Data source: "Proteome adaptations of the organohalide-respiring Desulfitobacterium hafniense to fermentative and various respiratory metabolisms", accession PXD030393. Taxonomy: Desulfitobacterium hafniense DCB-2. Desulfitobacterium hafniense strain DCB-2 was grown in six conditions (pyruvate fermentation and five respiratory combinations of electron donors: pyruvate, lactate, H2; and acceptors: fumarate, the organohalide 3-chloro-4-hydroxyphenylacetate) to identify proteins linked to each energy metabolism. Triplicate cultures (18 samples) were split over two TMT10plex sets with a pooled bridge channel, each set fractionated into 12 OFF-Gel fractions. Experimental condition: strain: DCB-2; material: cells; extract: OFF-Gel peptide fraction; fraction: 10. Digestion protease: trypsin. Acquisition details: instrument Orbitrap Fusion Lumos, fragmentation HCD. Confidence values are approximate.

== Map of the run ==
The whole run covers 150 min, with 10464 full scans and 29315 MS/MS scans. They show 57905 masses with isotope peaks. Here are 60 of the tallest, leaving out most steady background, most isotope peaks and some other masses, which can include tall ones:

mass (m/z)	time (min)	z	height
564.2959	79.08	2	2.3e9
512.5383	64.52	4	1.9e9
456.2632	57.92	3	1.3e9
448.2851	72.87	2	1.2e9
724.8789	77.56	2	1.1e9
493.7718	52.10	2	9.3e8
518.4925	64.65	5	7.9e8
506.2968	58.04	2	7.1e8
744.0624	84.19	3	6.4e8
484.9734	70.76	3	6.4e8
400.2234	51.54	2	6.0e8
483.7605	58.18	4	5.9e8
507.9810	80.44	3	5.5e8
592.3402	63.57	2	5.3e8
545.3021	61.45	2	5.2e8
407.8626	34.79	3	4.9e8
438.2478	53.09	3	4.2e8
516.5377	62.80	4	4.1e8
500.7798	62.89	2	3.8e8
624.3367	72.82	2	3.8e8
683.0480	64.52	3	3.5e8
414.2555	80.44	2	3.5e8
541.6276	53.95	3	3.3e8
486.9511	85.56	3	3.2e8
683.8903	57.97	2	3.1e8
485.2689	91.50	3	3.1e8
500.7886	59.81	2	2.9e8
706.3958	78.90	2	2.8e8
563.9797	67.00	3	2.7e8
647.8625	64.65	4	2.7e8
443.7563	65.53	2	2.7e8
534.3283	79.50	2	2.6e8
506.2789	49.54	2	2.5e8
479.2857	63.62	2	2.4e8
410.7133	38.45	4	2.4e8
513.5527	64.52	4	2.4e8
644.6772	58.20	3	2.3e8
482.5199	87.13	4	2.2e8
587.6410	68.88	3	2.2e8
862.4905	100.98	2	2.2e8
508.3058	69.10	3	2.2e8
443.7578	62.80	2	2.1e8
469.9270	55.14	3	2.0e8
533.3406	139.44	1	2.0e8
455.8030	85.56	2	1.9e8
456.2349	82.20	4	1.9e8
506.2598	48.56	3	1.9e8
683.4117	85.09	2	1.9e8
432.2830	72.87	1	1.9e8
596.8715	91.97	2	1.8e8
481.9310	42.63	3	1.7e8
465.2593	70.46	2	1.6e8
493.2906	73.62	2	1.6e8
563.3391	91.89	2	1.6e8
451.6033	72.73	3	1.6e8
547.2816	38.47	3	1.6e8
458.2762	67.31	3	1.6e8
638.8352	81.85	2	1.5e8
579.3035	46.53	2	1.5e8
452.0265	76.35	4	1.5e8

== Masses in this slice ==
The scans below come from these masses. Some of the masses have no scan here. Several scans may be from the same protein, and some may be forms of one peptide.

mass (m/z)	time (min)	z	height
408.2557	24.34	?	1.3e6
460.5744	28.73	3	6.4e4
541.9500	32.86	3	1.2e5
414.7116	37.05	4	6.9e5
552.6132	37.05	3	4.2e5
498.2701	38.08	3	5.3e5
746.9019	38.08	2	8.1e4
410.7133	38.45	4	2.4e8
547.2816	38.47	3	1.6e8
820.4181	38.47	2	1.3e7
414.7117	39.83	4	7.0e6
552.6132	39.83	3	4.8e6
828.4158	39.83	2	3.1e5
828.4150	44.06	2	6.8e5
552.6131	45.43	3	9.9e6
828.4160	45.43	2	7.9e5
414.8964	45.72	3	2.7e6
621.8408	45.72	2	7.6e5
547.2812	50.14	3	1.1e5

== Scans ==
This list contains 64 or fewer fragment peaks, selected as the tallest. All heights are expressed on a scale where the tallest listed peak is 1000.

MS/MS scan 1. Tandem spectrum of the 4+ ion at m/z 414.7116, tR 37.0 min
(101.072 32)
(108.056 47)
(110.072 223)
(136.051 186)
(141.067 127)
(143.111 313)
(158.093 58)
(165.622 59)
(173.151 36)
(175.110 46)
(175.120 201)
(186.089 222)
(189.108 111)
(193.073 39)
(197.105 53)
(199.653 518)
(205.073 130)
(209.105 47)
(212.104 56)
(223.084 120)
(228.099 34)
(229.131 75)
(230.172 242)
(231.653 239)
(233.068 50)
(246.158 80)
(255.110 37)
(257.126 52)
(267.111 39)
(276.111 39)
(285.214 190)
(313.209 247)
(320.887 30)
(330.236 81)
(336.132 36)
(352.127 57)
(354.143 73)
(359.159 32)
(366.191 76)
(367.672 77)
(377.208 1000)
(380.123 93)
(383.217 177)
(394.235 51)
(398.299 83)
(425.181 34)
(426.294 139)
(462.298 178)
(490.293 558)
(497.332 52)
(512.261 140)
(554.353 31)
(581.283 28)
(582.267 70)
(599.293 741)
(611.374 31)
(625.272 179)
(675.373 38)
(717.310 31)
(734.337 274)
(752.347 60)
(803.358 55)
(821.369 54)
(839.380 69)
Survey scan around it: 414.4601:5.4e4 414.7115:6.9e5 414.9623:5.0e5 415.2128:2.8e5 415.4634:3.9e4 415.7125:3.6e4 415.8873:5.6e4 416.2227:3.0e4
Marked peaks:
m/z 175.120: y1
m/z 246.158: y2
m/z 383.217: y3
m/z 512.261: y4
m/z 599.293: y5
m/z 752.347: y6
m/z 839.380: y7
m/z 377.208: b1
m/z 490.293: b2
m/z 675.373: b5
m/z 158.093: y1-NH3
m/z 229.131: y2-NH3
m/z 366.191: y3-NH3
m/z 581.283: y5-H2O
m/z 582.267: y5-NH3
m/z 734.337: y6-H2O
m/z 367.672: y6-H2O++
m/z 821.369: y7-H2O
m/z 426.294: b2-CH4SO
m/z 497.332: b3-CH4SO
m/z 554.353: b4-CH4SO
m/z 611.374: b5-CH4SO
m/z 462.298: a2
m/z 186.089: internal AGG
m/z 209.105: internal HA
m/z 257.126: internal AGGA
m/z 267.111: internal EH
m/z 336.132: internal SEH-H2O
m/z 354.143: internal SEH
m/z 425.181: internal SEHA
m/z 110.072: immonium H
m/z 230.172: intact tag
Best match: (tmt)-M(ox)IAGGAASH(ox)SEHAR
Match probability: 0.90
Alternatives: n/a

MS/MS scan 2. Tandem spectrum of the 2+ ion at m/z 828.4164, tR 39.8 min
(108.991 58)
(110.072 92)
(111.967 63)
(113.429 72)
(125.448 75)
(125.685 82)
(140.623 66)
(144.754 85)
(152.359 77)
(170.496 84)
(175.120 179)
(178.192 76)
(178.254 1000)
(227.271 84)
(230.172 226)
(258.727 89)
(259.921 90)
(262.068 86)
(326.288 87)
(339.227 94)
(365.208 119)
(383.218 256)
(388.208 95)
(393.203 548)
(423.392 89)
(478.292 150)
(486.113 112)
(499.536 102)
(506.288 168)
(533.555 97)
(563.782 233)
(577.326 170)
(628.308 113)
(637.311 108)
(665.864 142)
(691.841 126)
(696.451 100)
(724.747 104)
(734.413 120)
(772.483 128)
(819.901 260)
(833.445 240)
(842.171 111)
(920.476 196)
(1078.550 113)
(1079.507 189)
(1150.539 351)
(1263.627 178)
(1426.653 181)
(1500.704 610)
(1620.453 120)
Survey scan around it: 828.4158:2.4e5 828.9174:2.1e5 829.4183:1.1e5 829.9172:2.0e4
Marked peaks:
m/z 175.120: y1
m/z 383.218: y3
m/z 1079.507: y11
m/z 1150.539: y12
m/z 1263.627: y13
m/z 393.203: b1
m/z 506.288: b2
m/z 577.326: b3
m/z 833.445: b7
m/z 920.476: b8
m/z 637.311: b11++
m/z 563.782: b10-H2O++
m/z 628.308: b11-H2O++
m/z 365.208: a1
m/z 478.292: a2
m/z 819.901: precursor-NH3++
m/z 110.072: immonium H
m/z 230.172: intact tag
Best match: (tmt)-M(diox)IAGGAASHSEHAR
Match probability: 0.90
Alternatives: n/a

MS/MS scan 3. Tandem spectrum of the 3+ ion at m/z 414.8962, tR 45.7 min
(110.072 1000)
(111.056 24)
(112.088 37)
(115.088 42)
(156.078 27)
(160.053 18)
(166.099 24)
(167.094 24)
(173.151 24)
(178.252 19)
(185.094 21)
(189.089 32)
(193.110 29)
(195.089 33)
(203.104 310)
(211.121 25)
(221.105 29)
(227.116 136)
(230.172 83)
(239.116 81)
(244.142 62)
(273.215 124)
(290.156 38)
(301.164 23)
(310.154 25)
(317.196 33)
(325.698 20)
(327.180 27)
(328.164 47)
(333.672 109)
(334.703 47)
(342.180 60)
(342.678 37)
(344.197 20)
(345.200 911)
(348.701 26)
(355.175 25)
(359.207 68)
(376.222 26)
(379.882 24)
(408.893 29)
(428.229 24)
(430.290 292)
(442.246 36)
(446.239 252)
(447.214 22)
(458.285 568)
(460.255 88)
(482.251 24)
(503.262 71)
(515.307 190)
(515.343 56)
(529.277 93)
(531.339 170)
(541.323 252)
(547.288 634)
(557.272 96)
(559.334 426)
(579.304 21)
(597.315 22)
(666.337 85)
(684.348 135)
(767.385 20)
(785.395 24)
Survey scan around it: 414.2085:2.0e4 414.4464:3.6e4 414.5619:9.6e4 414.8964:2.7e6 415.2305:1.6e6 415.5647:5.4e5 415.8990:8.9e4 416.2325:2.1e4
Marked peaks:
m/z 203.104: y2
m/z 359.207: y3
m/z 446.239: y4
m/z 547.288: y5
m/z 684.348: y6
m/z 342.678: y6++
m/z 785.395: y7
m/z 345.200: b1
m/z 458.285: b2
m/z 559.334: b3
m/z 348.701: b4++
m/z 185.094: y2-H2O
m/z 342.180: y3-NH3
m/z 428.229: y4-H2O
m/z 529.277: y5-H2O
m/z 666.337: y6-H2O
m/z 333.672: y6-H2O++
m/z 767.385: y7-H2O
m/z 541.323: b3-H2O
m/z 430.290: a2
m/z 531.339: a3
m/z 408.893: precursor-H2O+++
m/z 189.089: internal TS
m/z 211.121: internal TH-CO
m/z 221.105: internal TH-H2O
m/z 239.116: internal TH
m/z 244.142: internal SR
m/z 442.246: internal TSRP
m/z 482.251: internal HTSR
m/z 110.072: immonium H
m/z 112.088: immonium R-NH3
m/z 230.172: intact tag
Best match: (tmt)-DLTHTSRPS
Match probability: 0.99
Alternatives: n/a

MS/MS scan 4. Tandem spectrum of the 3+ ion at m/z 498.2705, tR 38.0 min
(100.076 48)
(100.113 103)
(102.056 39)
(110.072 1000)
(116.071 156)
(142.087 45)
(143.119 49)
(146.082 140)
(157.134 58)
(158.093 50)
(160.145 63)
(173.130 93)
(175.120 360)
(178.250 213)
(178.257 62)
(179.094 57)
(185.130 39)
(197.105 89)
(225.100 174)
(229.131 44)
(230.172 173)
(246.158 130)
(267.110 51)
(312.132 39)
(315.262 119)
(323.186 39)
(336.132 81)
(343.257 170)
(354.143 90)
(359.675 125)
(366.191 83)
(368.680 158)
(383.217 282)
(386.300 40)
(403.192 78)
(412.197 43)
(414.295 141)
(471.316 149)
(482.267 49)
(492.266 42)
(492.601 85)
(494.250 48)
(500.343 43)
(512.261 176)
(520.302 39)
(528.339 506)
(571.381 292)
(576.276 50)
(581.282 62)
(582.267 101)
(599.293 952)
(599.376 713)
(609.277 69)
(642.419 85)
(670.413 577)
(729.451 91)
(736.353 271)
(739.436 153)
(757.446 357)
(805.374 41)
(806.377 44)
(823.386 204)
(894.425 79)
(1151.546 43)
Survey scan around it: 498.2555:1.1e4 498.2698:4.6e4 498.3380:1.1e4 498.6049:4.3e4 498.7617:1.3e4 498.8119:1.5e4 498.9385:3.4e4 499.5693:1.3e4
Compared with scan 1, this peptide measures about 163.03 Da lighter. The peaks in common include scan 1's y1, y2, y3, y4 and y5.
Marked peaks:
m/z 175.120: y1
m/z 246.158: y2
m/z 383.217: y3
m/z 512.261: y4
m/z 599.293: y5
m/z 736.353: y6
m/z 368.680: y6++
m/z 823.386: y7
m/z 412.197: y7++
m/z 894.425: y8
m/z 343.257: b1
m/z 414.295: b2
m/z 471.316: b3
m/z 528.339: b4
m/z 599.376: b5
m/z 670.413: b6
m/z 757.446: b7
m/z 158.093: y1-NH3
m/z 229.131: y2-NH3
m/z 366.191: y3-NH3
m/z 494.250: y4-H2O
m/z 581.282: y5-H2O
m/z 582.267: y5-NH3
m/z 359.675: y6-H2O++
m/z 805.374: y7-H2O
m/z 403.192: y7-H2O++
m/z 739.436: b7-H2O
m/z 482.267: b9-H2O++
m/z 315.262: a1
m/z 386.300: a2
m/z 500.343: a4
m/z 571.381: a5
m/z 642.419: a6
m/z 729.451: a7
m/z 492.266: precursor-H2O+++
m/z 197.105: internal SH-CO
m/z 225.100: internal SH
m/z 267.110: internal EH
m/z 312.132: internal SHS
m/z 336.132: internal HSE-H2O
m/z 354.143: internal HSE
m/z 102.056: immonium E
m/z 110.072: immonium H
m/z 230.172: intact tag
Best match: (tmt)-IAGGAASHSEHAR
Match probability: 0.99
Alternatives: n/a

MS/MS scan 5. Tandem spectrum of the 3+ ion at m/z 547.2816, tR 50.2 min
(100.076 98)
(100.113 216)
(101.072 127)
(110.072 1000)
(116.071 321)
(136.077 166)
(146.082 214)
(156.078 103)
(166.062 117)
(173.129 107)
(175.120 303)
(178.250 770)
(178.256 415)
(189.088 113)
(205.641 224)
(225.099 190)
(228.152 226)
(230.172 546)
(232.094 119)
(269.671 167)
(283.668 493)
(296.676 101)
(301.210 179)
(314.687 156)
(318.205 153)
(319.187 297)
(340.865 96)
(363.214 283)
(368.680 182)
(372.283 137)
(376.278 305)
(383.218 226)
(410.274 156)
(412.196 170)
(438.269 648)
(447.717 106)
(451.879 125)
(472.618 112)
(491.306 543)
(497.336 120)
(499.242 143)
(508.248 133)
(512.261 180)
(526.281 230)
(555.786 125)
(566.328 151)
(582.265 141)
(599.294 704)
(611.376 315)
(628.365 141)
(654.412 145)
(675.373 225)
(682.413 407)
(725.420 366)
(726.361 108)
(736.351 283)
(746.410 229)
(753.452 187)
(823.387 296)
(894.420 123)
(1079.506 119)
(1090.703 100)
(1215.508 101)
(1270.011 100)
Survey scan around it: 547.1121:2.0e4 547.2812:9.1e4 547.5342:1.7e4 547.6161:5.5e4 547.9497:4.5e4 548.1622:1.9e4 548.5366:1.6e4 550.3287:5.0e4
Relative to scan 1, the neutral mass is about 15.99 Da lighter. Recurring here: that scan's b5, y1, y3, y4 and y5. Shifted by that mass: scan 1's y6 to 736.351, y7 to 823.387.
Marked peaks:
m/z 175.120: y1
m/z 383.218: y3
m/z 512.261: y4
m/z 599.294: y5
m/z 736.351: y6
m/z 368.680: y6++
m/z 823.387: y7
m/z 412.196: y7++
m/z 894.420: y8
m/z 447.717: y8++
m/z 1079.506: y11
m/z 675.373: b5
m/z 746.410: b6
m/z 582.265: y5-NH3
m/z 611.376: b5-CH4SO
m/z 682.413: b6-CH4SO
m/z 753.452: b7-CH4SO
m/z 555.786: b10-H2O++
m/z 110.072: immonium H
m/z 230.172: intact tag
Best match: (tmt)-M(ox)IAGGAASHSEHAR
Match probability: 0.99
Alternatives: n/a

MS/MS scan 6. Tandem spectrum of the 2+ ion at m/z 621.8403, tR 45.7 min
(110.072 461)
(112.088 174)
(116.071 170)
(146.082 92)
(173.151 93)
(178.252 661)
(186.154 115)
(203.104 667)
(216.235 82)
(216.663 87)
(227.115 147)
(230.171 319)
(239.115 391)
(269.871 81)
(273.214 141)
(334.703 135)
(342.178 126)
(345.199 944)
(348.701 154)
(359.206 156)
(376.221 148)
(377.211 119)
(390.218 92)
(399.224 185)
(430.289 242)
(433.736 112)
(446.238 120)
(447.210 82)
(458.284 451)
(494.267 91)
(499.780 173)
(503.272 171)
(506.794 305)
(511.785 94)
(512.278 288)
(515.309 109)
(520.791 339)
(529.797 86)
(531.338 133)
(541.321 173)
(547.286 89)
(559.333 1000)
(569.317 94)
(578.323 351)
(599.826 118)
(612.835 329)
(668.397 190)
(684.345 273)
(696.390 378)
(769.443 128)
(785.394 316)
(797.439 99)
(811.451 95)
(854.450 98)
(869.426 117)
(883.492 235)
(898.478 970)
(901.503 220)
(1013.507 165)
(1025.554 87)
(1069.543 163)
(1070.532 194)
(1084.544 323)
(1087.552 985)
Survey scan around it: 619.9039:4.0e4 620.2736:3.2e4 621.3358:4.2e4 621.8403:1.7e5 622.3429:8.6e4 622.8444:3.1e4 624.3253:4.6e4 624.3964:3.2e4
The same neutral mass as scan 3, at another charge and at about the same time. The peaks in common include that scan's b3, b4++, y2, y3, y4, y5, y6 and y7.
Marked peaks:
m/z 203.104: y2
m/z 359.206: y3
m/z 446.238: y4
m/z 547.286: y5
m/z 684.345: y6
m/z 785.394: y7
m/z 898.478: y8
m/z 345.199: b1
m/z 458.284: b2
m/z 559.333: b3
m/z 696.390: b4
m/z 348.701: b4++
m/z 797.439: b5
m/z 399.224: b5++
m/z 520.791: b7++
m/z 569.317: b8++
m/z 342.178: y3-NH3
m/z 541.321: b3-H2O
m/z 390.218: b5-H2O++
m/z 433.736: b6-H2O++
m/z 511.785: b7-H2O++
m/z 512.278: b7-NH3++
m/z 430.289: a2
m/z 531.338: a3
m/z 668.397: a4
m/z 769.443: a5
m/z 612.835: precursor-H2O++
m/z 239.115: internal TH
m/z 110.072: immonium H
m/z 112.088: immonium R-NH3
m/z 230.171: intact tag
Best match: (tmt)-DLTHTSRPS
Match probability: 0.99
Alternatives: n/a

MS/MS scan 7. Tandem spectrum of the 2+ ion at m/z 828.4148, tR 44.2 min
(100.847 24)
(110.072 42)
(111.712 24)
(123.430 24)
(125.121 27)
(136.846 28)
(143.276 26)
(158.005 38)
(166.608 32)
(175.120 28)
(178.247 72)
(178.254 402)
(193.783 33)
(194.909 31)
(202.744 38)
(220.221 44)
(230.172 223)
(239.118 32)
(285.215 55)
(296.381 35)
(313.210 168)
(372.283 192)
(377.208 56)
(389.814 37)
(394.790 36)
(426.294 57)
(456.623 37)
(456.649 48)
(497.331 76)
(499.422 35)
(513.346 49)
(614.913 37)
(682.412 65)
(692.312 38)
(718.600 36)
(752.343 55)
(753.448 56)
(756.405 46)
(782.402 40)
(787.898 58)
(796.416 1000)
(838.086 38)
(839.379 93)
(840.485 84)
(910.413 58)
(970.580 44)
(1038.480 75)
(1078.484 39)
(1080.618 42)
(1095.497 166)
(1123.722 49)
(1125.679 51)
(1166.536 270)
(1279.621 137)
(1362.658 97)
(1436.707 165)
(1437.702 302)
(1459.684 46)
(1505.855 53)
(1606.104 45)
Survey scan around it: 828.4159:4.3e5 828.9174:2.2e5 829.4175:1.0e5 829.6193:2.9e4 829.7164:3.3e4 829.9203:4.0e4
Marked peaks:
m/z 175.120: y1
m/z 752.343: y6
m/z 839.379: y7
m/z 910.413: y8
m/z 1038.480: y10
m/z 1095.497: y11
m/z 1166.536: y12
m/z 1279.621: y13
m/z 377.208: b1
m/z 426.294: b2-CH4SO
m/z 497.331: b3-CH4SO
m/z 682.412: b6-CH4SO
m/z 753.448: b7-CH4SO
m/z 840.485: b8-CH4SO
m/z 796.416: precursor-CH4SO++
m/z 110.072: immonium H
m/z 230.172: intact tag
Best match: (tmt)-M(ox)IAGGAASH(ox)SEHAR
Match probability: 0.35
Alternatives: (tmt)-M(ox)IAGGAASHSEH(ox)AR (0.35)
Positional isomers that this scan does not fully resolve.

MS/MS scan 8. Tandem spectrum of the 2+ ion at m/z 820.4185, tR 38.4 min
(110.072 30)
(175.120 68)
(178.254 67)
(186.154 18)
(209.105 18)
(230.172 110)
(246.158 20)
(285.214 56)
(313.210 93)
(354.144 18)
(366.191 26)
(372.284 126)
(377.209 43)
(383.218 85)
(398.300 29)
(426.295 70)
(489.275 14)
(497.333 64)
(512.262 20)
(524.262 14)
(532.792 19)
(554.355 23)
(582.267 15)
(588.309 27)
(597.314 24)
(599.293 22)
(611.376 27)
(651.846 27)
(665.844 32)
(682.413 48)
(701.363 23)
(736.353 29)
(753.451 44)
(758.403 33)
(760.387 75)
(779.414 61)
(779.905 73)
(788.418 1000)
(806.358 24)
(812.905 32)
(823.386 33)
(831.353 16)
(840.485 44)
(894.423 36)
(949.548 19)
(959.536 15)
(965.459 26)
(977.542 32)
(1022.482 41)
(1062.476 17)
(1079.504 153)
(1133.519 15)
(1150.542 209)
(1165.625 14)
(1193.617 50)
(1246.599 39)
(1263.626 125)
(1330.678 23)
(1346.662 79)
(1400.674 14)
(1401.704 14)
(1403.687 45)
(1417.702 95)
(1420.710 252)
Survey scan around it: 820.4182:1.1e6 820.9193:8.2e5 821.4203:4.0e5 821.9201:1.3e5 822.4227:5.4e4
The same neutral mass as scan 5, in a different charge state, but 12 min earlier. Recurring here: that scan's y1, y3, y4, y5, y6, y7, y8 and y11.
Marked peaks:
m/z 175.120: y1
m/z 246.158: y2
m/z 383.218: y3
m/z 512.262: y4
m/z 599.293: y5
m/z 736.353: y6
m/z 823.386: y7
m/z 894.423: y8
m/z 965.459: y9
m/z 1022.482: y10
m/z 1079.504: y11
m/z 1150.542: y12
m/z 1263.626: y13
m/z 377.209: b1
m/z 366.191: y3-NH3
m/z 582.267: y5-NH3
m/z 806.358: y7-NH3
m/z 1062.476: y11-NH3
m/z 1133.519: y12-NH3
m/z 1246.599: y13-NH3
m/z 426.295: b2-CH4SO
m/z 497.333: b3-CH4SO
m/z 554.355: b4-CH4SO
m/z 611.376: b5-CH4SO
m/z 682.413: b6-CH4SO
m/z 753.451: b7-CH4SO
m/z 840.485: b8-CH4SO
m/z 977.542: b9-CH4SO
m/z 1193.617: b11-CH4SO
m/z 1330.678: b12-CH4SO
m/z 788.418: precursor-CH4SO++
m/z 354.144: internal HSE
m/z 110.072: immonium H
m/z 230.172: intact tag
Best match: (tmt)-M(ox)IAGGAASHSEHAR
Match probability: 0.99
Alternatives: n/a

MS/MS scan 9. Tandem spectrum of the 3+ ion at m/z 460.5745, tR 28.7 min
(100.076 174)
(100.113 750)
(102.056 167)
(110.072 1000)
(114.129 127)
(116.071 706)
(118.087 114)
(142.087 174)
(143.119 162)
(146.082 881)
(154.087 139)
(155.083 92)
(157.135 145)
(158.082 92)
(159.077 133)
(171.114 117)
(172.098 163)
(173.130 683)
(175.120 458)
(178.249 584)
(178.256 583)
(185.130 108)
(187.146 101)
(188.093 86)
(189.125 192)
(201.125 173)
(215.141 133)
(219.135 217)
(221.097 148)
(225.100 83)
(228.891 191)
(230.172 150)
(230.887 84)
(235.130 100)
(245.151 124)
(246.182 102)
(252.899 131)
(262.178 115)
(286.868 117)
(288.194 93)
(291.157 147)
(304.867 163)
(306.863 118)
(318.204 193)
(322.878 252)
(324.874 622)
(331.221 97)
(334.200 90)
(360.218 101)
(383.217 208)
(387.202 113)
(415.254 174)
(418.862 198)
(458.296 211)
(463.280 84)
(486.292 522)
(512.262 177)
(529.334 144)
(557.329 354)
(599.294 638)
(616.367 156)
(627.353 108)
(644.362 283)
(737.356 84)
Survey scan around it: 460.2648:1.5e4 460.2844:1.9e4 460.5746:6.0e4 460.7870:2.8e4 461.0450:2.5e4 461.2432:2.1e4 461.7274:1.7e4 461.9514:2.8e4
Compared with scan 4, this peptide measures about 113.09 Da lighter. Recurring here: that scan's y1, y3, y4 and y5. Moved by the same mass: scan 4's b4 to 415.254 (b3 here), b5 to 486.292 (b4 here), b6 to 557.329 (b5 here), b7 to 644.362 (b6 here).
Marked peaks:
m/z 175.120: y1
m/z 383.217: y3
m/z 512.262: y4
m/z 599.294: y5
m/z 415.254: b3
m/z 486.292: b4
m/z 557.329: b5
m/z 644.362: b6
m/z 458.296: a4
m/z 529.334: a5
m/z 616.367: a6
m/z 102.056: immonium E
m/z 110.072: immonium H
m/z 230.172: intact tag
Best match: (tmt)-AGGAASHSEHAR
Match probability: 0.99
Alternatives: n/a

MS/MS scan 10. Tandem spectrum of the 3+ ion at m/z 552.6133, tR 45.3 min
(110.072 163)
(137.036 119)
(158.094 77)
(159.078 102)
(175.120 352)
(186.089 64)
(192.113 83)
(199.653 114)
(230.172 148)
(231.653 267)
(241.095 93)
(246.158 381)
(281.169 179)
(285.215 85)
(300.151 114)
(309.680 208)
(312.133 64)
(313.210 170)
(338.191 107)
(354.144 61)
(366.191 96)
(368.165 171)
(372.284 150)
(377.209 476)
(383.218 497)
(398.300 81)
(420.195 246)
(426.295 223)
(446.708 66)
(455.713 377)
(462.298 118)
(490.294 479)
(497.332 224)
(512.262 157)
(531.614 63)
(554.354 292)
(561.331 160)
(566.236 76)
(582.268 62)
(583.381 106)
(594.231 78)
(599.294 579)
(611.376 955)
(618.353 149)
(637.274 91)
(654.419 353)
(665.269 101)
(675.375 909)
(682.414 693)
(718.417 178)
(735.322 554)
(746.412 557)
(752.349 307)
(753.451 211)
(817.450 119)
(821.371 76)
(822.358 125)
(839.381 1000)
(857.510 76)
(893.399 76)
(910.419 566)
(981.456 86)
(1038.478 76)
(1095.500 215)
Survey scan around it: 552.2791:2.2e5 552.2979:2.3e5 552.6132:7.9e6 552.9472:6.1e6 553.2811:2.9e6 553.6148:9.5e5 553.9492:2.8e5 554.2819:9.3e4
Same neutral mass as scan 1, in a different charge state, but 8 min later. Shared peaks include scan 1's b5, y1, y2, y3, y4, y5, y6 and y7.
Marked peaks:
m/z 175.120: y1
m/z 246.158: y2
m/z 383.218: y3
m/z 192.113: y3++
m/z 512.262: y4
m/z 599.294: y5
m/z 300.151: y5++
m/z 752.349: y6
m/z 839.381: y7
m/z 420.195: y7++
m/z 910.419: y8
m/z 455.713: y8++
m/z 981.456: y9
m/z 1038.478: y10
m/z 1095.500: y11
m/z 377.209: b1
m/z 490.294: b2
m/z 561.331: b3
m/z 618.353: b4
m/z 675.375: b5
m/z 746.412: b6
m/z 817.450: b7
m/z 158.094: y1-NH3
m/z 366.191: y3-NH3
m/z 582.268: y5-NH3
m/z 735.322: y6-NH3
m/z 368.165: y6-NH3++
m/z 821.371: y7-H2O
m/z 822.358: y7-NH3
m/z 893.399: y8-NH3
m/z 446.708: y8-H2O++
m/z 426.295: b2-CH4SO
m/z 497.332: b3-CH4SO
m/z 554.354: b4-CH4SO
m/z 611.376: b5-CH4SO
m/z 682.414: b6-CH4SO
m/z 753.451: b7-CH4SO
m/z 462.298: a2
m/z 718.417: a6
m/z 159.078: internal AS
m/z 186.089: internal AGG
m/z 241.095: internal SH(ox)
m/z 312.133: internal ASH(ox)
m/z 354.144: internal SEH
m/z 110.072: immonium H
m/z 230.172: intact tag
Best match: (tmt)-M(ox)IAGGAASH(ox)SEHAR
Match probability: 0.90
Alternatives: n/a

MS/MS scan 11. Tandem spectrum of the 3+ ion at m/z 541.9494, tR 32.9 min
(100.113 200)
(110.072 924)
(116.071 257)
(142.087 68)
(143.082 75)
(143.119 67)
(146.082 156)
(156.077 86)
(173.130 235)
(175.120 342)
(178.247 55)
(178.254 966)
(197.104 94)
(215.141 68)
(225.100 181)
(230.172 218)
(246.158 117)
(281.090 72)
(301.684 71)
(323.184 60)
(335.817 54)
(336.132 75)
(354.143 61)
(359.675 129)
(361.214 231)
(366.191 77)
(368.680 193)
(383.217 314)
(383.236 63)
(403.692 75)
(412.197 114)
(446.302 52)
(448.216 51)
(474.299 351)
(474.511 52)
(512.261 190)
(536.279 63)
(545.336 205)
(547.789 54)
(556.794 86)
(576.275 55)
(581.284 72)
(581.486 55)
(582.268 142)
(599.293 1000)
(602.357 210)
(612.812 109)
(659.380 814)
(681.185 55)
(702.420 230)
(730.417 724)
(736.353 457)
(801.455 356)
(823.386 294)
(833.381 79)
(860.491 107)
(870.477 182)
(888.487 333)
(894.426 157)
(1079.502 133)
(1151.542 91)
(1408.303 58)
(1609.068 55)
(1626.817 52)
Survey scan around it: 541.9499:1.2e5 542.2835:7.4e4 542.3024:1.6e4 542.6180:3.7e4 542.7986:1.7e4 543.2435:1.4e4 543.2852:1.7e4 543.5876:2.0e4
Compared with scan 8, the neutral mass is about 16.00 Da lighter. The peaks in common include scan 8's y2, y3, y4, y5, y6, y7, y8 and y11. Moved by the same mass: scan 8's b1 to 361.214.
Marked peaks:
m/z 175.120: y1
m/z 246.158: y2
m/z 383.217: y3
m/z 512.261: y4
m/z 599.293: y5
m/z 736.353: y6
m/z 368.680: y6++
m/z 823.386: y7
m/z 412.197: y7++
m/z 894.426: y8
m/z 1079.502: y11
m/z 361.214: b1
m/z 474.299: b2
m/z 545.336: b3
m/z 602.357: b4
m/z 659.380: b5
m/z 730.417: b6
m/z 801.455: b7
m/z 888.487: b8
m/z 556.794: b10++
m/z 366.191: y3-NH3
m/z 581.284: y5-H2O
m/z 582.268: y5-NH3
m/z 359.675: y6-H2O++
m/z 870.477: b8-H2O
m/z 547.789: b10-H2O++
m/z 446.302: a2
m/z 702.420: a6
m/z 860.491: a8
m/z 536.279: precursor-NH3+++
m/z 143.082: internal AA
m/z 197.104: internal SH-CO
m/z 225.100: internal SH
m/z 336.132: internal HSE-H2O
m/z 354.143: internal HSE
m/z 110.072: immonium H
m/z 230.172: intact tag
Best match: (tmt)-MIAGGAASHSEHAR
Match probability: 0.99
Alternatives: n/a

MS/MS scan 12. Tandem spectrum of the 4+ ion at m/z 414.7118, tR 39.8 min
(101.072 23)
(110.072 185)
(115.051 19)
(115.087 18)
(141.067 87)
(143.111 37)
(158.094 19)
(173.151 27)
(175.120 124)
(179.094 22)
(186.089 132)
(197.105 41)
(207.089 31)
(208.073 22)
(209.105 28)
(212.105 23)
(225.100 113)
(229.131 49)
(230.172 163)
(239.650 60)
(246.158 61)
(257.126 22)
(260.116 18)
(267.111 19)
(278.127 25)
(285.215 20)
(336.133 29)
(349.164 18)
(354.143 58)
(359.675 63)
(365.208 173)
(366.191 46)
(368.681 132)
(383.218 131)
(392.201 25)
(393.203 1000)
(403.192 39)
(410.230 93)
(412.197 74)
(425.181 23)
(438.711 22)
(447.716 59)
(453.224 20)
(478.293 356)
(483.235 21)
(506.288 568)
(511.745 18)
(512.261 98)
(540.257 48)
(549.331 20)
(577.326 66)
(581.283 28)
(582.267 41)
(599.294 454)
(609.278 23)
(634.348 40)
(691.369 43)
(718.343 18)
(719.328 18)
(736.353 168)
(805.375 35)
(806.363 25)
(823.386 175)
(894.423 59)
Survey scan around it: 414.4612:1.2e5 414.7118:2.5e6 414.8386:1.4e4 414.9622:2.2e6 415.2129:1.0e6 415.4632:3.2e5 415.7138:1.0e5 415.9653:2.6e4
The same neutral mass as scan 2, at another charge and at about the same time. Shared peaks include that scan's b1, b2, b3, y1 and y3.
Marked peaks:
m/z 175.120: y1
m/z 246.158: y2
m/z 383.218: y3
m/z 512.261: y4
m/z 599.294: y5
m/z 736.353: y6
m/z 368.681: y6++
m/z 823.386: y7
m/z 412.197: y7++
m/z 894.423: y8
m/z 447.716: y8++
m/z 483.235: y9++
m/z 511.745: y10++
m/z 540.257: y11++
m/z 393.203: b1
m/z 506.288: b2
m/z 577.326: b3
m/z 634.348: b4
m/z 691.369: b5
m/z 158.094: y1-NH3
m/z 229.131: y2-NH3
m/z 366.191: y3-NH3
m/z 581.283: y5-H2O
m/z 582.267: y5-NH3
m/z 718.343: y6-H2O
m/z 719.328: y6-NH3
m/z 359.675: y6-H2O++
m/z 805.375: y7-H2O
m/z 806.363: y7-NH3
m/z 403.192: y7-H2O++
m/z 438.711: y8-H2O++
m/z 365.208: a1
m/z 478.293: a2
m/z 549.331: a3
m/z 115.051: internal GG
m/z 186.089: internal AGG
m/z 197.105: internal SH-CO
m/z 207.089: internal SH-H2O
m/z 209.105: internal HA
m/z 225.100: internal SH
m/z 257.126: internal AGGA
m/z 267.111: internal EH
m/z 336.133: internal HSE-H2O
m/z 354.143: internal HSE
m/z 425.181: internal SEHA
m/z 110.072: immonium H
m/z 230.172: intact tag
Best match: (tmt)-M(diox)IAGGAASHSEHAR
Match probability: 0.90
Alternatives: n/a

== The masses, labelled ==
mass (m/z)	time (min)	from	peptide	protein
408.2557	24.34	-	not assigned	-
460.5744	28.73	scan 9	(tmt)-AGGAASHSEHAR	Carbon monoxide dehydrogenase (B8FXA3)
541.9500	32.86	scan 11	(tmt)-MIAGGAASHSEHAR	Carbon monoxide dehydrogenase (B8FXA3)
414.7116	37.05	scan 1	(tmt)-M(ox)IAGGAASH(ox)SEHAR	Carbon monoxide dehydrogenase (B8FXA3)
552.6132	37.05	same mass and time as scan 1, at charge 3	(tmt)-M(ox)IAGGAASH(ox)SEHAR	Carbon monoxide dehydrogenase (B8FXA3)
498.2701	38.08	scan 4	(tmt)-IAGGAASHSEHAR	Carbon monoxide dehydrogenase (B8FXA3)
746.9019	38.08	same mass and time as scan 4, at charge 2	(tmt)-IAGGAASHSEHAR	Carbon monoxide dehydrogenase (B8FXA3)
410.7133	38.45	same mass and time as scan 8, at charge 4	(tmt)-M(ox)IAGGAASHSEHAR	Carbon monoxide dehydrogenase (B8FXA3)
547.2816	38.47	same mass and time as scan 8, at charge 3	(tmt)-M(ox)IAGGAASHSEHAR	Carbon monoxide dehydrogenase (B8FXA3)
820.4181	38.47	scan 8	(tmt)-M(ox)IAGGAASHSEHAR	Carbon monoxide dehydrogenase (B8FXA3)
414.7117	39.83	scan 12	(tmt)-M(diox)IAGGAASHSEHAR	Carbon monoxide dehydrogenase (B8FXA3)
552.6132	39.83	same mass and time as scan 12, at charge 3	(tmt)-M(diox)IAGGAASHSEHAR	Carbon monoxide dehydrogenase (B8FXA3)
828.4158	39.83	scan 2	(tmt)-M(diox)IAGGAASHSEHAR	Carbon monoxide dehydrogenase (B8FXA3)
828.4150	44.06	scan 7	(tmt)-M(ox)IAGGAASH(ox)SEHAR (only a guess)	Carbon monoxide dehydrogenase (B8FXA3), if the peptide is right
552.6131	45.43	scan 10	(tmt)-M(ox)IAGGAASH(ox)SEHAR	Carbon monoxide dehydrogenase (B8FXA3)
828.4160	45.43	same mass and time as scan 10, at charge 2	(tmt)-M(ox)IAGGAASH(ox)SEHAR	Carbon monoxide dehydrogenase (B8FXA3)
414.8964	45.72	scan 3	(tmt)-DLTHTSRPS	Carbon monoxide dehydrogenase (B8FXA3)
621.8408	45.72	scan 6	(tmt)-DLTHTSRPS	Carbon monoxide dehydrogenase (B8FXA3)
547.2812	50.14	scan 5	(tmt)-M(ox)IAGGAASHSEHAR	Carbon monoxide dehydrogenase (B8FXA3)

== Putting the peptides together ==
- Scans 1, 2, 3, 4, 5, 6, 8, 9, 10, 11 and 12: 4 peptides of Carbon monoxide dehydrogenase (Dhaf_2798, B8FXA3). These scans cover residues 6-14 and 105-118 of its 672 residues. Scan 7 may belong here too.